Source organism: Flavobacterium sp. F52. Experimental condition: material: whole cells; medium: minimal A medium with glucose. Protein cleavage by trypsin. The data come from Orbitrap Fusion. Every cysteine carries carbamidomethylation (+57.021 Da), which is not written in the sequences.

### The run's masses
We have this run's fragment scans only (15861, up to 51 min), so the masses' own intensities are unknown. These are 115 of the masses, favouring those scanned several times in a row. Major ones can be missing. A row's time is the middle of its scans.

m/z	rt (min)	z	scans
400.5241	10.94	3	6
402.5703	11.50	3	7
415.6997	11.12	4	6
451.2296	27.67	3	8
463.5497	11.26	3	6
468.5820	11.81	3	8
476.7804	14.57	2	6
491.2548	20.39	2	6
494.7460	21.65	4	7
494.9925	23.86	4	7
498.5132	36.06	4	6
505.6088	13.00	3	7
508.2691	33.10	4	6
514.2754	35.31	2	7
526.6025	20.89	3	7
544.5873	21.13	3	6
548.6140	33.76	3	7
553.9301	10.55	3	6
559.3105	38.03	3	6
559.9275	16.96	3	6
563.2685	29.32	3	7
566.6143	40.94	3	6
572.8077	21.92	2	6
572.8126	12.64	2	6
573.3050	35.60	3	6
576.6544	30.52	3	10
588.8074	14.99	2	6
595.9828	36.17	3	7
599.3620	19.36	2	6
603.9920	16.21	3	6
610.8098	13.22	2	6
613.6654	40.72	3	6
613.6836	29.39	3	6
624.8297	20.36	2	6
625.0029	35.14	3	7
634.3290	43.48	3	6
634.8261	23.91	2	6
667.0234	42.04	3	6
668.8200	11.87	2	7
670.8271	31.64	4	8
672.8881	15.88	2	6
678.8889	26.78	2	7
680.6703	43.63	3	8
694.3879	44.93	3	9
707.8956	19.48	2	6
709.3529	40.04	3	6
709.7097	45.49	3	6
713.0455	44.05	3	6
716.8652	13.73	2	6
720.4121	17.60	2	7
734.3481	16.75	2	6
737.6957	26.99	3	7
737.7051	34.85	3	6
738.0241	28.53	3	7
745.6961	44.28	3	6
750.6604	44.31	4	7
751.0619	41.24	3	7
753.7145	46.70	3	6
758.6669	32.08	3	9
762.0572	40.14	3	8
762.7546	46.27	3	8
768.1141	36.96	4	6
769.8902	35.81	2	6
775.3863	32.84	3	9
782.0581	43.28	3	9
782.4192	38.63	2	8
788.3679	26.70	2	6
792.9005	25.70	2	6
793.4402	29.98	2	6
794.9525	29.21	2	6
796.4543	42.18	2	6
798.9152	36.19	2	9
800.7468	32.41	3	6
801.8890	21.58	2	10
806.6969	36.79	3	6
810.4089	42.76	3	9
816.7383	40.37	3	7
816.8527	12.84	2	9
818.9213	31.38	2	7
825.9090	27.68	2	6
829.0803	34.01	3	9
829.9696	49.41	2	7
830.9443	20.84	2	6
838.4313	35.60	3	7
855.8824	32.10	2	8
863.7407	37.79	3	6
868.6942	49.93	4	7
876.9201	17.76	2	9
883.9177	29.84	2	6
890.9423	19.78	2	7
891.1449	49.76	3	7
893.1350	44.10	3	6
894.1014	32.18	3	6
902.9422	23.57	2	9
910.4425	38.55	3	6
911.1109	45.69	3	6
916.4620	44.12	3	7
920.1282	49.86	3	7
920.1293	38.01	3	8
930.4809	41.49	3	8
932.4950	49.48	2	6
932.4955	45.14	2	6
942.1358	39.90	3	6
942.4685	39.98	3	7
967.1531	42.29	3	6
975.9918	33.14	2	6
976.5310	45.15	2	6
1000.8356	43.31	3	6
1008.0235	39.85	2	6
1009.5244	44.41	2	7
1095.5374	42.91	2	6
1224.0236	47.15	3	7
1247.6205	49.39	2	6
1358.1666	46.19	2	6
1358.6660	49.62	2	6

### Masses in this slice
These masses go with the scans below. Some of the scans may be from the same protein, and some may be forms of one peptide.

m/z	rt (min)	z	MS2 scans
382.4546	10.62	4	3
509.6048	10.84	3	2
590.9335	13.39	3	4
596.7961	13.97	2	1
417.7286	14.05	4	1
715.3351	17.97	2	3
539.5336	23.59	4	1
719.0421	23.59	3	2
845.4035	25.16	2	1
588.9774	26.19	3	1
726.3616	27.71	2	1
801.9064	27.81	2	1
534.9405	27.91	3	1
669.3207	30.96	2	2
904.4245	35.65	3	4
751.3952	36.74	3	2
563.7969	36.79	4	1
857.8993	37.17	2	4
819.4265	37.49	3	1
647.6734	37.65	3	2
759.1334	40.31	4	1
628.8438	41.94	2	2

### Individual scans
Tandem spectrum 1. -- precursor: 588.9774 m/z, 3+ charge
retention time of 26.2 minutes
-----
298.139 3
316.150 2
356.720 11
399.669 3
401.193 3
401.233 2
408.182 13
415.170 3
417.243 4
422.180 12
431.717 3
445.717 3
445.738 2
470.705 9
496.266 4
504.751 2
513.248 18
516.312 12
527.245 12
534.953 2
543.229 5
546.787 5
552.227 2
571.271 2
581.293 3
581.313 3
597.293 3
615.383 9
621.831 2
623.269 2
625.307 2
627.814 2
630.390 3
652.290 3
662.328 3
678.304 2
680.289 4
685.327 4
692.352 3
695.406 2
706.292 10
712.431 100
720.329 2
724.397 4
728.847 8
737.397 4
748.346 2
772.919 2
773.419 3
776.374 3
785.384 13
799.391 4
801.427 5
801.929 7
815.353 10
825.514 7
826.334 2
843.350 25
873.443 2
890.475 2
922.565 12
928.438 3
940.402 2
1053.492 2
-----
What each peak is:
mz,ion
417.243,y3
516.312,y4
615.383,y5
712.431,y6
356.720,y6^2
825.514,y7
922.565,y8
737.397,y12^2
772.919,y13^2
801.427,y14^2
543.229,b5
706.292,b6
843.350,b7
422.180,b7^2
940.402,b8
470.705,b8^2
1053.492,b9
527.245,b9^2
625.307,b11^2
695.406,y6-NH3
815.353,a7
415.170,internal-HNY
552.227,internal-HNYH
773.419,y13^2 isotope
801.929,y14^2 isotope
Match: YGAHNYHPLPVVLER
Assignment confidence: 0.99
Source protein: ornithine aminotransferase (SAMN02927916_2659, A0ABY0LT65, Flavobacterium anhuiense)

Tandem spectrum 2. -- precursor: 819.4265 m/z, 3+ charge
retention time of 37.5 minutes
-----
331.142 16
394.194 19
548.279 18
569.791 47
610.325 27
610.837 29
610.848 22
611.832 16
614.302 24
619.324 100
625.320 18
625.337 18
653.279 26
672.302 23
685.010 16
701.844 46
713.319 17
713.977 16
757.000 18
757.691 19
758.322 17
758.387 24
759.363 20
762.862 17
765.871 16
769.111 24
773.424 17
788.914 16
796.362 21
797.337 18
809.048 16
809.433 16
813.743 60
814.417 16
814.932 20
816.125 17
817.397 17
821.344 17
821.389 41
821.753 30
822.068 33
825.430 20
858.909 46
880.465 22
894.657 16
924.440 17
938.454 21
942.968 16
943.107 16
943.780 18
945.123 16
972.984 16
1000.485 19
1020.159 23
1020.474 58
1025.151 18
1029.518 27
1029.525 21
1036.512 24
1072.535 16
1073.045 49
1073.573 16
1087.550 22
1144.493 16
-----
What each peak is:
mz,ion
809.433,y6
880.465,y7
610.325,y10^2
569.791,b10^2
619.324,b11^2
788.914,b14^2
548.279,y4-NH3
Match: LAVHLSHNEHVPEIAIMYLNR
Assignment confidence: 0.60
Alternative assignments: anything else - 0.40

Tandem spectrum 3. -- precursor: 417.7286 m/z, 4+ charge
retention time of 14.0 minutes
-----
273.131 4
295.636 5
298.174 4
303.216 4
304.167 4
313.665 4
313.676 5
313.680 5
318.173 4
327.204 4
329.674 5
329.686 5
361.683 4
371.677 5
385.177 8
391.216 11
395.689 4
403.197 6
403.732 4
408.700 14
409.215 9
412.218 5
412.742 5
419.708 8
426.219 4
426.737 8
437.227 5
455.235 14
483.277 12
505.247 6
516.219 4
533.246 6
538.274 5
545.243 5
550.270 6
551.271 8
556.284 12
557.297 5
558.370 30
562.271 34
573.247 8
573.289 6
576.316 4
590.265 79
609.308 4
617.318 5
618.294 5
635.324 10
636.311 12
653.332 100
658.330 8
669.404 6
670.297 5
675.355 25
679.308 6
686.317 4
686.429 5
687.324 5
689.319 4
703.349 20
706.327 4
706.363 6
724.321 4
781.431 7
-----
What each peak is:
mz,ion
318.173,y3
455.235,y4
556.284,y5
653.332,y6
781.431,y7
391.216,y7^2
426.737,y8^2
483.277,y9^2
533.246,b4
590.265,b5
295.636,b5^2
703.349,b6
437.227,y4-H2O
538.274,y5-H2O
635.324,y6-H2O
636.311,y6-NH3
516.219,b4-NH3
573.247,b5-NH3
686.317,b6-NH3
505.247,a4
562.271,a5
675.355,a6
Match: FRDNGLLAKPTHGNK
Assignment confidence: 0.99
Source protein: ornithine aminotransferase (SAMN02927916_2659, A0ABY0LT65, Flavobacterium anhuiense)

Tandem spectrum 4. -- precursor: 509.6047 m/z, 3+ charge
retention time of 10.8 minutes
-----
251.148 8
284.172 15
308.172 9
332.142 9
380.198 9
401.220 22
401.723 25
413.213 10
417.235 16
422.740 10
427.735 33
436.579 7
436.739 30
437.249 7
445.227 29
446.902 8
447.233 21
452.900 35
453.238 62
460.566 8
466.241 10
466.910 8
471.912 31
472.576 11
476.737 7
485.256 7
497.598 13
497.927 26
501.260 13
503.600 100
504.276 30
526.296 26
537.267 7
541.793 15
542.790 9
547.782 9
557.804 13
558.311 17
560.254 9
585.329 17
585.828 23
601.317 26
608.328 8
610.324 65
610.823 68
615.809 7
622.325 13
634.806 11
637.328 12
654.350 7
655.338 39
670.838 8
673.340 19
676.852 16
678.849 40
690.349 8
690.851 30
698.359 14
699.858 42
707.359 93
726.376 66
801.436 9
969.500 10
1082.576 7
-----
What each peak is:
mz,ion
284.172,y2
413.213,y3
526.296,y4
655.338,y5
726.376,y6
427.735,y7^2
969.500,y8
485.256,y8^2
1082.576,y9
541.793,y9^2
610.324,y10^2
678.849,y11^2
452.900,y11^3
707.359,y12^2
471.912,y12^3
308.172,b3
445.227,b4
558.311,b5
673.340,b6
801.436,b7
401.220,b7^2
436.739,b8^2
501.260,b9^2
557.804,b10^2
622.325,b11^2
690.851,b12^2
637.328,y5-H2O
476.737,y8-NH3^2
601.317,y10-H2O^2
698.359,y12-H2O^2
417.235,a4
503.600,precursor-H2O^3
251.148,internal-HI
610.823,y10^2 isotope
Match: IGHHIDKAEIEHK
Assignment confidence: 0.99

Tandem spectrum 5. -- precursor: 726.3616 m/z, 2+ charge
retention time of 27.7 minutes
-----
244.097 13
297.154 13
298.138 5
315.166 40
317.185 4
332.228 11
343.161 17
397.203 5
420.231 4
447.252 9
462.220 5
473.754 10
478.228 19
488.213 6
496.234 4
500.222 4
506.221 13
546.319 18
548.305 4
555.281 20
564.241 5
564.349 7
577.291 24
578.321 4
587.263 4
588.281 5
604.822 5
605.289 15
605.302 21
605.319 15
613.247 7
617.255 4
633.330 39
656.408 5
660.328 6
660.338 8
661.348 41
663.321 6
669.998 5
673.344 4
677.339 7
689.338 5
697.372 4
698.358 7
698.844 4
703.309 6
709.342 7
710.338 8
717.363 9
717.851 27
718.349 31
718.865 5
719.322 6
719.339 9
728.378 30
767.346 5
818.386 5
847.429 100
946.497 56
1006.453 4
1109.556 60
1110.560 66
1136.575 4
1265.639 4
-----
What each peak is:
mz,ion
332.228,y3
447.252,y4
546.319,y5
661.348,y6
847.429,y7
946.497,y8
473.754,y8^2
1109.556,y9
555.281,y9^2
604.822,y10^2
1265.639,y11
633.330,y11^2
244.097,b3
343.161,b4
506.221,b5
605.289,b6
689.338,y12-NH3^2
488.213,b5-H2O
315.166,a4
478.228,a5
577.291,a6
717.363,precursor-H2O^2
717.851,precursor-NH3^2
564.241,internal-YVWD
718.349,precursor-NH3^2 isotope
1110.560,y9 isotope
Match: GEGVYVWDVDGKK
Assignment confidence: 0.99
Source protein: ornithine aminotransferase (SAMN02927916_2659, A0ABY0LT65, Flavobacterium anhuiense)

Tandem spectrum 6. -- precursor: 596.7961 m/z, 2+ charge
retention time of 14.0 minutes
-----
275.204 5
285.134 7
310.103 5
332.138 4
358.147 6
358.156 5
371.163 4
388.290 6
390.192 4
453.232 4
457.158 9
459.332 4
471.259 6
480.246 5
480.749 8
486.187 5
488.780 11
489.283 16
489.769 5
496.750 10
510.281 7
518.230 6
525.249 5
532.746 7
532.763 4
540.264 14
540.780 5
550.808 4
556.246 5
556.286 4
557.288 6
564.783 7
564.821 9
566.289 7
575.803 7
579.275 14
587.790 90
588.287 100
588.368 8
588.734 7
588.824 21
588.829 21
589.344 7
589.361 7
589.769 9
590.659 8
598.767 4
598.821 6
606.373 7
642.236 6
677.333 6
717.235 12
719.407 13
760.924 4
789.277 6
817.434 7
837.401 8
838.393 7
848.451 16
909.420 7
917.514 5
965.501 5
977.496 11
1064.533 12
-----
What each peak is:
mz,ion
275.204,y2
388.290,y3
459.332,y4
588.368,y5
719.407,y6
848.451,y7
977.496,y8
1064.533,y9
532.763,y9^2
480.246,y8-H2O^2
457.158,b4-NH3
717.235,b6-NH3
587.790,precursor-H2O^2
588.287,precursor-NH3^2
Match: QSEEMEALKK
Assignment confidence: 0.99
Source protein: Mis12-Mtw1 protein family (BB050_02384, A0A1G5JGD4, Flavobacterium anhuiense)

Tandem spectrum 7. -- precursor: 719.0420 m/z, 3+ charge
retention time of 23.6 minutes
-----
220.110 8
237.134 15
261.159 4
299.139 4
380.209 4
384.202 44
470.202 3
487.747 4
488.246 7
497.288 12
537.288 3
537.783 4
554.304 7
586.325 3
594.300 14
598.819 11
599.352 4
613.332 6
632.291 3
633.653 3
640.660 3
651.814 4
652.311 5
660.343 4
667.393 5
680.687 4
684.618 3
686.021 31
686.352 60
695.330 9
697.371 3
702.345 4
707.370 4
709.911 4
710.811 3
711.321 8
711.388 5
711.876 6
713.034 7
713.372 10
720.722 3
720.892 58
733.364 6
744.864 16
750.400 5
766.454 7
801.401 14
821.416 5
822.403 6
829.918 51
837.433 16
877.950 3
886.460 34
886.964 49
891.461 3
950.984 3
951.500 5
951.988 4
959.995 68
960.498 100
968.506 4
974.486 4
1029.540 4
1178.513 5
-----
What each peak is:
mz,ion
613.332,y5
750.400,y6
837.433,y7
974.486,y8
487.747,y8^2
537.288,y9^2
594.300,y11^2
651.814,y12^2
695.330,y13^2
744.864,y14^2
801.401,y15^2
829.918,y16^2
886.460,y17^2
959.995,y18^2
686.021,y19^3
237.134,b2
384.202,b3
497.288,b4
554.304,b5
667.393,b6
766.454,b7
968.506,b9
822.403,b16^2
733.364,y6-NH3
821.416,y16-NH3^2
877.950,y17-NH3^2
950.984,y18-H2O^2
713.034,precursor-H2O^3
713.372,precursor-NH3^3
261.159,internal-FL
652.311,y12^2 isotope
686.352,y19^3 isotope
886.964,y17^2 isotope
960.498,y18^2 isotope
Match: VHFLGLVSDGGVHSHTSHLR
Assignment confidence: 0.99
Source protein: 2,3-bisphosphoglycerate-independent phosphoglycerate mutase (gpmI, A0ABY0M3L5, Flavobacterium anhuiense)

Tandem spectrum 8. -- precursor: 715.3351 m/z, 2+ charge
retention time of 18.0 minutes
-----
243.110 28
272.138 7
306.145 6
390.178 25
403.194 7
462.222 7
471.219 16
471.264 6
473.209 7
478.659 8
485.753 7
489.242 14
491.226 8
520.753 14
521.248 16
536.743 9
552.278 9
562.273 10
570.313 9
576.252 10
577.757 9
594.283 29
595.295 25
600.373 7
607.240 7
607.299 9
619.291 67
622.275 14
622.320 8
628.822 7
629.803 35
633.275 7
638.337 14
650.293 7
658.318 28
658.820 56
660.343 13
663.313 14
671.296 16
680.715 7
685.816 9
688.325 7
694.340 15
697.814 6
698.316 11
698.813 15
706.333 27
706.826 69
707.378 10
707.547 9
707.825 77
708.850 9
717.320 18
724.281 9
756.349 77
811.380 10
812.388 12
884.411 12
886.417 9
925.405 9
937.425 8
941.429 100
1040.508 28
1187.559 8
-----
What each peak is:
mz,ion
562.273,y4
619.291,y5
756.349,y6
884.411,y7
941.429,y8
471.219,y8^2
1040.508,y9
520.753,y9^2
1187.559,y10
594.283,y10^2
629.803,y11^2
658.318,y12^2
243.110,b3
390.178,b4
489.242,b5
811.380,b8
272.138,y2-NH3
462.222,y8-H2O^2
937.425,b10-H2O
706.333,precursor-H2O^2
706.826,precursor-NH3^2
Match: NGAFVGQHGSWNR
Assignment confidence: 0.99
Source protein: Glucose/arabinose dehydrogenase, beta-propeller fold (SAMN02927916_3545, A0ABY0M3I4, Flavobacterium anhuiense)

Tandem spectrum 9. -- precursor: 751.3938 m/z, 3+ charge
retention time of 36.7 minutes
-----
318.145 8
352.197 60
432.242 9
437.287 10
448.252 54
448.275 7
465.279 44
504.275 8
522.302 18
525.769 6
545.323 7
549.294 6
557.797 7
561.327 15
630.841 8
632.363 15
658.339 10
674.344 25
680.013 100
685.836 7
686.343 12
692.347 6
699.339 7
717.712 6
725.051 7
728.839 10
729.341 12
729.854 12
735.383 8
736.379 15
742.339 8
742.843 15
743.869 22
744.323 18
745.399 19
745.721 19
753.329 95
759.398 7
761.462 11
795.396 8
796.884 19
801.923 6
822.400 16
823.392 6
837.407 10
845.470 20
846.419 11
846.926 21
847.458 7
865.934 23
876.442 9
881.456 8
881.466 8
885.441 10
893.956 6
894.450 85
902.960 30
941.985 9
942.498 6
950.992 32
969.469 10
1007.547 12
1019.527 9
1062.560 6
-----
What each peak is:
mz,ion
448.252,y4
761.462,y7
557.797,y10^2
686.343,y13^2
865.934,y16^2
894.450,y17^2
950.992,y18^2
1019.527,y19^2
680.013,y19^3
717.712,y20^3
352.197,b3
465.279,b4
522.302,b5
796.884,b15^2
846.419,b16^2
902.960,b17^2
885.441,y17-H2O^2
941.985,y18-H2O^2
432.242,b8-H2O^2
837.407,b16-H2O^2
893.956,b17-H2O^2
437.287,a4
745.399,precursor-H2O^3
745.721,precursor-NH3^3
318.145,internal-GPY
846.926,b16^2 isotope
Match: TLHLGPYVGAETDHTVIPFGK
Assignment confidence: 0.99
Source protein: GAF domain-containing protein (NU08_1046, A0A444W326, Flavobacterium anhuiense)

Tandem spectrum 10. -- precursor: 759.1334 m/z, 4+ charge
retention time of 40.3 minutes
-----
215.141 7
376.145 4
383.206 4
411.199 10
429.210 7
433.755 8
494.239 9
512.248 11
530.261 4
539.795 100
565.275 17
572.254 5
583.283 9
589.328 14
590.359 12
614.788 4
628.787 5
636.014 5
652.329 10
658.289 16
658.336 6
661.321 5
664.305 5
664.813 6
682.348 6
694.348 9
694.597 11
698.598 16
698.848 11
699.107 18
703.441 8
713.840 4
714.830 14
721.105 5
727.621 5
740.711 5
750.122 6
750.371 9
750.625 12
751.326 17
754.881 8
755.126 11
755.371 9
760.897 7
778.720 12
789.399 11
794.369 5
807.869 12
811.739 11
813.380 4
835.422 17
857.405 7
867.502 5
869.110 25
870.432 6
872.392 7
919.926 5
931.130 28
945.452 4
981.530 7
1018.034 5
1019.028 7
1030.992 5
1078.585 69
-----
What each peak is:
mz,ion
590.359,y5
703.441,y6
433.755,y7^2
981.530,y8
1078.585,y9
539.795,y9^2
589.328,y10^2
760.897,y13^2
740.711,y19^3
778.720,y20^3
811.739,y21^3
835.422,y22^3
869.110,y23^3
931.130,y24^3
698.598,y24^4
429.210,b3
530.261,b4
872.392,b15^2
411.199,b3-H2O
512.248,b4-H2O
583.283,b5-H2O
682.348,b6-H2O
919.926,b16-H2O^2
215.141,a2
754.881,precursor-NH3^4
376.145,internal-PDY
698.848,y24^4 isotope
755.126,precursor-NH3^4 isotope
755.371,precursor-NH3^4 2nd isotope
Match: ELWTAVNERDELGDDLVPDYITSVKR
Assignment confidence: 0.99
Source protein: Glucose/arabinose dehydrogenase, beta-propeller fold (SAMN02927916_3545, A0ABY0M3I4, Flavobacterium anhuiense)

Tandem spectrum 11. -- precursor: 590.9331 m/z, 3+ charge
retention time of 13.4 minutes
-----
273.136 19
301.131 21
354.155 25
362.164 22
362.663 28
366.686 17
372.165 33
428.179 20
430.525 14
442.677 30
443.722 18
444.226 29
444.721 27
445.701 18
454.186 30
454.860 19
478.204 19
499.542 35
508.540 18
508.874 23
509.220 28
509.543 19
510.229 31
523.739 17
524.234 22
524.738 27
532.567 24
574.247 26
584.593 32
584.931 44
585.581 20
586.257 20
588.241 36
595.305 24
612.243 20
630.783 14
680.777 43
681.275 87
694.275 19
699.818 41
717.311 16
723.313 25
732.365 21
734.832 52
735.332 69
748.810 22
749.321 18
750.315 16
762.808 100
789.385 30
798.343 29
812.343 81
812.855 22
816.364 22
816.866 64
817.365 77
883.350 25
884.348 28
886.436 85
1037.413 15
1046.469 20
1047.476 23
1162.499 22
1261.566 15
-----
What each peak is: none
Match: unknown

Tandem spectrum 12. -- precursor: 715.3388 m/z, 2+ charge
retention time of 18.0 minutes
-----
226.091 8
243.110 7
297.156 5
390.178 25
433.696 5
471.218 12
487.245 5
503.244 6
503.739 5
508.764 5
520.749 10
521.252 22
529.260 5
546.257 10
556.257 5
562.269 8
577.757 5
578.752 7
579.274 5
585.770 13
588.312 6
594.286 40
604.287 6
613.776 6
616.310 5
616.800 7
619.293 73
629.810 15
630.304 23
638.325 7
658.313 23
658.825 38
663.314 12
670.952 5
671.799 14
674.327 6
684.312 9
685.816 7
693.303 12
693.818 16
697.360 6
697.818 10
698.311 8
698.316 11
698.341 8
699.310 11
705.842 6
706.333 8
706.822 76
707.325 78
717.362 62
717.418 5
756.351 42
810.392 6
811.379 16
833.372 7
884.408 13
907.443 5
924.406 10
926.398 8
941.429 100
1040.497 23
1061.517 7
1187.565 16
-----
Same precursor as scan 8 and at about the same time. The peaks in common include scan 8's y8, y8^2, y9, y9^2, y10, y10^2, y11^2 and y12^2.
What each peak is:
mz,ion
562.269,y4
619.293,y5
756.351,y6
884.408,y7
941.429,y8
471.218,y8^2
1040.497,y9
520.749,y9^2
1187.565,y10
594.286,y10^2
629.810,y11^2
658.313,y12^2
243.110,b3
390.178,b4
546.257,b6
674.327,b7
811.379,b8
924.406,y8-NH3
585.770,y10-NH3^2
706.333,precursor-H2O^2
706.822,precursor-NH3^2
707.325,precursor-NH3^2 isotope
Match: NGAFVGQHGSWNR
Assignment confidence: 0.99
Source protein: Glucose/arabinose dehydrogenase, beta-propeller fold (SAMN02927916_3545, A0ABY0M3I4, Flavobacterium anhuiense)

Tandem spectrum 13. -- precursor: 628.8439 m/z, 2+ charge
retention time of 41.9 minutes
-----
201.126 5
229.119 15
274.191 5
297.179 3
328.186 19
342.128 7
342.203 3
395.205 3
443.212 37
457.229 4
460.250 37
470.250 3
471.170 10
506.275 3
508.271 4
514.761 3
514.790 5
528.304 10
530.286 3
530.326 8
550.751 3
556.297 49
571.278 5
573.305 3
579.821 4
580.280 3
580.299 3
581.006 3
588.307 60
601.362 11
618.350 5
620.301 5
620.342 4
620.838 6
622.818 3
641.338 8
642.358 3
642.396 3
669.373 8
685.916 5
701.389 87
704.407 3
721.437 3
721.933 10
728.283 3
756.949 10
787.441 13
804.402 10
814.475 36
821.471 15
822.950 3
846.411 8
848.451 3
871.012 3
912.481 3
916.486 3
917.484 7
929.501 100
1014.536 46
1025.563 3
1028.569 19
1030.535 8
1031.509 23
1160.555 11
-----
What each peak is:
mz,ion
460.250,y4
588.307,y5
701.389,y6
814.475,y7
929.501,y8
1028.569,y9
514.790,y9^2
229.119,b2
328.186,b3
443.212,b4
556.297,b5
669.373,b6
571.278,y5-NH3
912.481,y8-NH3
506.275,y9-NH3^2
528.304,a5
342.203,internal-DIL
Match: DLVDILQGEVR
Assignment confidence: 0.99
Source protein: Ribosome-binding factor A (rbfA, A0A246GDC6, Flavobacterium columnare)

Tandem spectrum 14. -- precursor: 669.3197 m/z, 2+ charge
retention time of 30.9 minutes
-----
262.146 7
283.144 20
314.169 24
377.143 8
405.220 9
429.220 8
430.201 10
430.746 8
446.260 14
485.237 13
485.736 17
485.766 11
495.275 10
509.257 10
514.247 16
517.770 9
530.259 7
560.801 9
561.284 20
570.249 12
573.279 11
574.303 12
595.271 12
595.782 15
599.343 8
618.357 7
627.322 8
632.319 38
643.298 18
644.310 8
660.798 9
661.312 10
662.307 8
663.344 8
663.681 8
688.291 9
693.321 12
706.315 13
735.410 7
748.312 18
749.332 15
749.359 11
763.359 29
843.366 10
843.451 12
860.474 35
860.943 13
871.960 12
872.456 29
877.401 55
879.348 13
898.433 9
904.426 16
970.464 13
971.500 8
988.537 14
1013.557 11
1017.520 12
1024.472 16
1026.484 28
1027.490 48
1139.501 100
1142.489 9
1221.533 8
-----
What each peak is:
mz,ion
446.260,y4
561.284,y5
632.319,y6
763.359,y7
877.401,y8
1024.472,y9
1139.501,y10
570.249,y10^2
314.169,b3
706.315,b6
430.201,y8-H2O^2
1221.533,y11-NH3
660.798,precursor-NH3^2
377.143,internal-DFN
Match: VVDFNMADAEVK
Assignment confidence: 0.99

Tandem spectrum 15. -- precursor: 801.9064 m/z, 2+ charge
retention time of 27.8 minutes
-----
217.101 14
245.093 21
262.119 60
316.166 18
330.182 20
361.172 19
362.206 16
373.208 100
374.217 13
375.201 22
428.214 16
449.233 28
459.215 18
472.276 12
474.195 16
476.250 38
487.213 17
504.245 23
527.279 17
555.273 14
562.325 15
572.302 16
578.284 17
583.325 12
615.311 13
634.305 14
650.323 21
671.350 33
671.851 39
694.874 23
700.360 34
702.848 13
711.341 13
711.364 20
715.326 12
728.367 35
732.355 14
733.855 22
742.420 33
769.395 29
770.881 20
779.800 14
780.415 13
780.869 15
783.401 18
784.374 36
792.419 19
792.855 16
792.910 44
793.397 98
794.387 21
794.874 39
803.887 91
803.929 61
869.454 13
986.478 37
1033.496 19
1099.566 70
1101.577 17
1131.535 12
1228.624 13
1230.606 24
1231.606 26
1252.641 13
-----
What each peak is:
mz,ion
373.208,y3
472.276,y4
742.420,y6
986.478,y8
1099.566,y9
1228.624,y10
671.350,y11^2
728.367,y12^2
262.119,b2
375.201,b3
504.245,b4
732.355,b6
1131.535,b9
1230.606,b10
245.093,b2-NH3
487.213,b4-NH3
715.326,b6-NH3
476.250,a4
792.910,precursor-H2O^2
793.397,precursor-NH3^2
671.851,y11^2 isotope
1231.606,b10 isotope
Match: FNIELDENRVPEK
Assignment confidence: 0.99
Source protein: Gliding motility-associated protein GldC (BB050_00818, A0A1G5KC73, Flavobacterium anhuiense)

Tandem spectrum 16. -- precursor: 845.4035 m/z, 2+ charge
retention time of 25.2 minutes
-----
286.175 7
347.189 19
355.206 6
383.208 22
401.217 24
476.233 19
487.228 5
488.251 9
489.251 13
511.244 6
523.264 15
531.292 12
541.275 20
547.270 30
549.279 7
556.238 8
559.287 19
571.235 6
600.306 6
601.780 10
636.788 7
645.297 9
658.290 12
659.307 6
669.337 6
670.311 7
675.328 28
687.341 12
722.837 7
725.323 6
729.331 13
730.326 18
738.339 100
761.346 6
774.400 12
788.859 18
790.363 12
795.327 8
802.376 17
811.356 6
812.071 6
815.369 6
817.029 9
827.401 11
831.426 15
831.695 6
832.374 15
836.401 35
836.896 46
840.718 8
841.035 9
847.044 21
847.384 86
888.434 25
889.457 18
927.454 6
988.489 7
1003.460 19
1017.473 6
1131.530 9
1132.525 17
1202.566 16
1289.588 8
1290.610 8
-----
What each peak is:
mz,ion
347.189,y3
476.233,y4
547.270,y5
675.328,y6
774.400,y7
831.426,y8
888.434,y9
1003.460,y10
1131.530,y11
1202.566,y12
601.780,y12^2
1289.588,y13
645.297,y13^2
738.339,y14^2
788.859,y15^2
401.217,b3
488.251,b4
559.287,b5
687.341,b6
802.376,b7
636.788,y13-NH3^2
729.331,y14-H2O^2
383.208,b3-H2O
541.275,b5-H2O
669.337,b6-H2O
670.311,b6-NH3
531.292,a5
836.401,precursor-H2O^2
836.896,precursor-NH3^2
Match: LTWSAQDGGVQAEEAK
Assignment confidence: 0.99
Source protein: Gliding motility-associated protein GldC (BB050_00818, A0A1G5KC73, Flavobacterium anhuiense)

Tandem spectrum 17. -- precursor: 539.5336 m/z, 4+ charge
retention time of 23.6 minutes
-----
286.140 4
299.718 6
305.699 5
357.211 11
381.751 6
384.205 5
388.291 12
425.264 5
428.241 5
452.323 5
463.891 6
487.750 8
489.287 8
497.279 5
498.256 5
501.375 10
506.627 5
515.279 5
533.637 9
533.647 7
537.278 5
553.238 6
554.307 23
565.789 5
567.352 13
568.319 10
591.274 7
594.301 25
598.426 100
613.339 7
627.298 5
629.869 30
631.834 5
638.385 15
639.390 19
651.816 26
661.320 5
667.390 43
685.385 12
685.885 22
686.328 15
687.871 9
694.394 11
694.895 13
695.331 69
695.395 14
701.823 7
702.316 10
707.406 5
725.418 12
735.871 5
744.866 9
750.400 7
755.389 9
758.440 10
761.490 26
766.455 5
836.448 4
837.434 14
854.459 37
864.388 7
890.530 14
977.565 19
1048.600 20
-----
The same neutral mass as scan 7, in a different charge state and at about the same time. The peaks in common include scan 7's y6, y7, y8^2, y9^2, y11^2, y12^2, y13^2 and y14^2.
What each peak is:
mz,ion
425.264,y3
613.339,y5
750.400,y6
837.434,y7
487.750,y8^2
537.278,y9^2
565.789,y10^2
594.301,y11^2
651.816,y12^2
695.331,y13^2
463.891,y13^3
744.866,y14^2
384.205,b3
497.279,b4
554.307,b5
667.390,b6
766.455,b7
686.328,y13-H2O^2
735.871,y14-H2O^2
Match: VHFLGLVSDGGVHSHTSHLR
Assignment confidence: 0.99
Source protein: 2,3-bisphosphoglycerate-independent phosphoglycerate mutase (gpmI, A0ABY0M3L5, Flavobacterium anhuiense)
Further peaks fit a co-eluting peptide: VKEPIASEYPLIKK (3+, m/z 538.98): b3 357.211, y3 388.291, y4 501.375, b5 567.352, y5 598.426, b6 638.385, b7 725.418, y6 761.490, b8 854.459, y7 890.530, y8 977.565, y9 1048.600

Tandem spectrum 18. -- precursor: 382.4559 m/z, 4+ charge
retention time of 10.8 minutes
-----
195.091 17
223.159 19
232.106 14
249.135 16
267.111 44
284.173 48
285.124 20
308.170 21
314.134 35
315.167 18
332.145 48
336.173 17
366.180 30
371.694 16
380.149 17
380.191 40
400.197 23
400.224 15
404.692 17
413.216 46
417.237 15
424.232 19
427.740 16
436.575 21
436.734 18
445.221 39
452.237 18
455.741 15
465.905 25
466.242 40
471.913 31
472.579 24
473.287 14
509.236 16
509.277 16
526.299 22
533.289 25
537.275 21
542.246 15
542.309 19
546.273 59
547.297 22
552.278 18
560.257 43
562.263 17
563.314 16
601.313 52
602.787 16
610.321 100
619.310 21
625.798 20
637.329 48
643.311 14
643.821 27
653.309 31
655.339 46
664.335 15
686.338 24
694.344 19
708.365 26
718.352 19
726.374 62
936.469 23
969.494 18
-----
Same neutral mass as scan 4, in a different charge state and at about the same time. Recurring here: scan 4's y3, y4, y5, y6, y7^2, y8, y10^2 and y12^3.
What each peak is:
mz,ion
284.173,y2
413.216,y3
526.299,y4
655.339,y5
726.374,y6
427.740,y7^2
969.494,y8
610.321,y10^2
471.913,y12^3
308.170,b3
436.734,b8^2
509.277,y4-NH3
637.329,y5-H2O
708.365,y6-H2O
533.289,y9-NH3^2
601.313,y10-H2O^2
315.167,internal-DKA
332.145,internal-GHH
380.191,internal-IEH
509.236,internal-EIEH
Match: IGHHIDKAEIEHK
Assignment confidence: 0.99

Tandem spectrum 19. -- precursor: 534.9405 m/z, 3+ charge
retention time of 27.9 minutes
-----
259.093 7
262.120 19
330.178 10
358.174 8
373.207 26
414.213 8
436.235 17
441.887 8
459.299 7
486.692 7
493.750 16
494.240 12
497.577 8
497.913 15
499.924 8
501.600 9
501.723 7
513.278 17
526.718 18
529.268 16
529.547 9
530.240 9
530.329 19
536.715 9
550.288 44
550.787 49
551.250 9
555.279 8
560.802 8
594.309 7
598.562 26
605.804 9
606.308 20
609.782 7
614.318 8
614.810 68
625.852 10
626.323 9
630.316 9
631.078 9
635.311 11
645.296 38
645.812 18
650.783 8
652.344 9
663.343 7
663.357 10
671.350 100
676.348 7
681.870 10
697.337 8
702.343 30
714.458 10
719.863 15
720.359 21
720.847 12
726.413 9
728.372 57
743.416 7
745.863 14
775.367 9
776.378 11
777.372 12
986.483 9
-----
The same neutral mass as scan 15, at another charge and at about the same time. Shared peaks include scan 15's b2, y3, y8, y11^2 and y12^2.
What each peak is:
mz,ion
373.207,y3
436.235,y7^2
986.483,y8
493.750,y8^2
550.288,y9^2
614.810,y10^2
671.350,y11^2
728.372,y12^2
262.120,b2
605.804,y10-H2O^2
358.174,b3-NH3
529.268,precursor-NH3^3
550.787,y9^2 isotope
Match: FNIELDENRVPEK
Assignment confidence: 0.99
Source protein: Gliding motility-associated protein GldC (BB050_00818, A0A1G5KC73, Flavobacterium anhuiense)

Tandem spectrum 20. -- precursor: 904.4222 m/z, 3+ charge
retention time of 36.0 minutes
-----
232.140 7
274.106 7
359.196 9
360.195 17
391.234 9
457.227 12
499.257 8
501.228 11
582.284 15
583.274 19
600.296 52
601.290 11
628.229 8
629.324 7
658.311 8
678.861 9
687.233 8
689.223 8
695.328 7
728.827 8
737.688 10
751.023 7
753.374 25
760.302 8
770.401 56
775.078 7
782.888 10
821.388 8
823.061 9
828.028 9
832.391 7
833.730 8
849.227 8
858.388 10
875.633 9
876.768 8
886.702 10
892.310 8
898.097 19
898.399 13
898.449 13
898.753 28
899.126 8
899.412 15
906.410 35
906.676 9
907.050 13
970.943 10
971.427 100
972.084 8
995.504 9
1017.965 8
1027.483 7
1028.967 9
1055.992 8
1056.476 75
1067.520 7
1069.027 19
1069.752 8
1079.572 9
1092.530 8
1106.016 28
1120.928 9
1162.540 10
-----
What each peak is:
mz,ion
232.140,y2
360.195,y4
858.388,y17^2
971.427,y19^2
1056.476,y21^2
1106.016,y22^2
832.391,y25^3
274.106,b3
501.228,b5
600.296,b6
770.401,b8
582.284,b6-H2O
583.274,b6-NH3
753.374,b8-NH3
898.753,precursor-NH3^3
Match: TDGLNVGLPEGQMGNSEVGHMN[+0.9840]LGAGR
Assignment confidence: 0.40
Alternative assignments: TDGLNVGLPEGQMGN[+0.9840]SEVGHMNLGAGR - 0.30; TDGLNVGLPEGQ[+0.9840]MGNSEVGHMNLGAGR - 0.10; anything else - 0.20
Source protein: 2,3-bisphosphoglycerate-independent phosphoglycerate mutase (gpmI, A0ABY0M3L5, Flavobacterium anhuiense)

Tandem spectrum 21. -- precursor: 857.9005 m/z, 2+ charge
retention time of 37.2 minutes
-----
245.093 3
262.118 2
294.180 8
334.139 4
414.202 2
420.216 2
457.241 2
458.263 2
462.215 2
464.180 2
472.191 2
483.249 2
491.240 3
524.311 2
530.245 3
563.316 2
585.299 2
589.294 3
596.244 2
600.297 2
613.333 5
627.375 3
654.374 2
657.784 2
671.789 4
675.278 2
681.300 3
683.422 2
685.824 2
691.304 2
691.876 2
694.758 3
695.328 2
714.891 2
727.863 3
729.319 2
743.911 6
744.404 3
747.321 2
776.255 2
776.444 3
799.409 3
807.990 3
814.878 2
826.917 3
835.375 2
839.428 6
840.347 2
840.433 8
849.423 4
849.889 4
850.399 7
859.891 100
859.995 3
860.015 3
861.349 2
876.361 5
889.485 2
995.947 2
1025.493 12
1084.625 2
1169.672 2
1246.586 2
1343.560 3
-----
What each peak is:
mz,ion
294.180,y2
457.241,y3
613.333,y5
839.428,y7
420.216,y7^2
1025.493,y9
262.118,b2
747.321,b7
876.361,b8
245.093,b2-NH3
729.319,b7-H2O
Match: FNLDAEGEPEGVYFK
Assignment confidence: 0.99

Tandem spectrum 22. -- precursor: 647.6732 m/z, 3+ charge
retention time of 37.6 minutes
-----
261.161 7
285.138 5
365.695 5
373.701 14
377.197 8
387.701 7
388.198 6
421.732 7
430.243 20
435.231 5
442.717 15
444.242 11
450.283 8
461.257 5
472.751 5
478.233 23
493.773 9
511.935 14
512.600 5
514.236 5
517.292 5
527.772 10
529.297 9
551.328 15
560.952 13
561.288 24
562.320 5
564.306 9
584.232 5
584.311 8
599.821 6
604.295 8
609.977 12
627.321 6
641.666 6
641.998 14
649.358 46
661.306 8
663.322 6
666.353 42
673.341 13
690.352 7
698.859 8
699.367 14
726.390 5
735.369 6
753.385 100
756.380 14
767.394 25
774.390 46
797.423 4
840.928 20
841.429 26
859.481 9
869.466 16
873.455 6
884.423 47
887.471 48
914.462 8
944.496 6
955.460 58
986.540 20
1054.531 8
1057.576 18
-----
What each peak is:
mz,ion
450.283,y3
551.328,y4
666.353,y5
753.385,y6
377.197,y6^2
884.423,y7
442.717,y7^2
955.460,y8
478.233,y8^2
1054.531,y9
527.772,y9^2
584.311,y10^2
698.859,y12^2
767.394,y13^2
511.935,y13^3
840.928,y14^2
560.952,y14^3
914.462,y15^2
609.977,y15^3
261.161,b2
673.341,b5
774.390,b6
387.701,b6^2
887.471,b7
444.242,b7^2
986.540,b8
493.773,b8^2
1057.576,b9
529.297,b9^2
735.369,y6-H2O
690.352,y12-NH3^2
756.380,b6-H2O
869.466,b7-H2O
435.231,b7-H2O^2
859.481,a7
641.666,precursor-H2O^3
641.998,precursor-NH3^3
514.236,internal-FHQT
561.288,y14^3 isotope
841.429,y14^2 isotope
Match: IFFHQTLVAMSDTFKR
Assignment confidence: 0.99
Source protein: Gliding motility-associated protein GldC (BB050_00818, A0A1G5KC73, Flavobacterium anhuiense)

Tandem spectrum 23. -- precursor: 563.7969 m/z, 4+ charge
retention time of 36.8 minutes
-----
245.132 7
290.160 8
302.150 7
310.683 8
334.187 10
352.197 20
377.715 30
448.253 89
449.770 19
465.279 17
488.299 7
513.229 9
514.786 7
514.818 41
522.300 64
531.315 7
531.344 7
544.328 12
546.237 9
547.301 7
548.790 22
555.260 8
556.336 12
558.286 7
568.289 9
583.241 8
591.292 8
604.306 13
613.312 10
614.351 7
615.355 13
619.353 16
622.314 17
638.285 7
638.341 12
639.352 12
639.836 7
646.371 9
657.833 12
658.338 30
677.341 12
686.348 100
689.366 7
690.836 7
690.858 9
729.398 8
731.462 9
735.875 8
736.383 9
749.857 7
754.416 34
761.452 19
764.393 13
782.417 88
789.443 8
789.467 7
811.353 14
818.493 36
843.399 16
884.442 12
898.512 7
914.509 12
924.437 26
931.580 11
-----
Same neutral mass as scan 9, in a different charge state and at about the same time. The peaks in common include that scan's b3, b4, b5, y4, y7 and y13^2.
What each peak is:
mz,ion
448.253,y4
761.452,y7
898.512,y8
622.314,y11^2
657.833,y12^2
686.348,y13^2
735.875,y14^2
352.197,b3
465.279,b4
522.300,b5
619.353,b6
782.417,b7
548.790,y10-H2O^2
613.312,y11-H2O^2
677.341,y13-H2O^2
334.187,b3-H2O
754.416,a7
302.150,internal-PFG
736.383,y14^2 isotope
Match: TLHLGPYVGAETDHTVIPFGK
Assignment confidence: 0.99
Source protein: GAF domain-containing protein (NU08_1046, A0A444W326, Flavobacterium anhuiense)

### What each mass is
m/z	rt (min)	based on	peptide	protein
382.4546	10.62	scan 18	IGHHIDKAEIEHK	-
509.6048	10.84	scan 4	IGHHIDKAEIEHK	-
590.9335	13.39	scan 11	not assigned	-
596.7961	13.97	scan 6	QSEEMEALKK	Mis12-Mtw1 protein family (A0A1G5JGD4)
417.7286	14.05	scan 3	FRDNGLLAKPTHGNK	ornithine aminotransferase (A0ABY0LT65)
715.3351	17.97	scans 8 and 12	NGAFVGQHGSWNR	Glucose/arabinose dehydrogenase, beta-propeller fold (A0ABY0M3I4)
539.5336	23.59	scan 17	VHFLGLVSDGGVHSHTSHLR	gpmI
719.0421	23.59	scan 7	VHFLGLVSDGGVHSHTSHLR	gpmI
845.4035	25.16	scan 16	LTWSAQDGGVQAEEAK	Gliding motility-associated protein GldC (A0A1G5KC73)
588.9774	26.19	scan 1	YGAHNYHPLPVVLER	ornithine aminotransferase (A0ABY0LT65)
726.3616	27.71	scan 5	GEGVYVWDVDGKK	ornithine aminotransferase (A0ABY0LT65)
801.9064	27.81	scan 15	FNIELDENRVPEK	Gliding motility-associated protein GldC (A0A1G5KC73)
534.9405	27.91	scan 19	FNIELDENRVPEK	Gliding motility-associated protein GldC (A0A1G5KC73)
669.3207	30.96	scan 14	VVDFNMADAEVK	-
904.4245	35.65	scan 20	TDGLNVGLPEGQMGNSEVGHMN[+0.9840]LGAGR (site uncertain)	gpmI
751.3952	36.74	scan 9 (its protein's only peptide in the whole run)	TLHLGPYVGAETDHTVIPFGK	GAF domain-containing protein (A0A444W326) (rests on one peptide)
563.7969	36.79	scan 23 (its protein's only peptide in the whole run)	TLHLGPYVGAETDHTVIPFGK	GAF domain-containing protein (A0A444W326) (rests on one peptide)
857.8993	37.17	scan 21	FNLDAEGEPEGVYFK	-
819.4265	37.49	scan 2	LAVHLSHNEHVPEIAIMYLNR (uncertain)	-
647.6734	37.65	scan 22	IFFHQTLVAMSDTFKR	Gliding motility-associated protein GldC (A0A1G5KC73)
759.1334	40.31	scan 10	ELWTAVNERDELGDDLVPDYITSVKR	Glucose/arabinose dehydrogenase, beta-propeller fold (A0ABY0M3I4)
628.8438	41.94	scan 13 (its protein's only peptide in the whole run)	DLVDILQGEVR	rbfA (rests on one peptide)

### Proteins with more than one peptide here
- Scans 1, 3 and 5: 3 peptides of ornithine aminotransferase (SAMN02927916_2659, A0ABY0LT65, Flavobacterium anhuiense). These scans cover residues 22-49 and 373-387 of its 416 residues.
- Scans 7, 17 and 20: 2 peptides of 2,3-bisphosphoglycerate-independent phosphoglycerate mutase (gpmI, A0ABY0M3L5, Flavobacterium anhuiense). These scans cover residues 46-72 and 110-129 of its 505 residues.
- Scans 8, 10 and 12: 2 peptides of Glucose/arabinose dehydrogenase, beta-propeller fold (SAMN02927916_3545, A0ABY0M3I4, Flavobacterium anhuiense). These scans cover residues 257-282 and 342-354 of its 423 residues.
- Scans 15, 16, 19 and 22: 3 peptides of Gliding motility-associated protein GldC (BB050_00818, A0A1G5KC73, Flavobacterium anhuiense). These scans cover residues 10-38 and 69-84 of its 110 residues.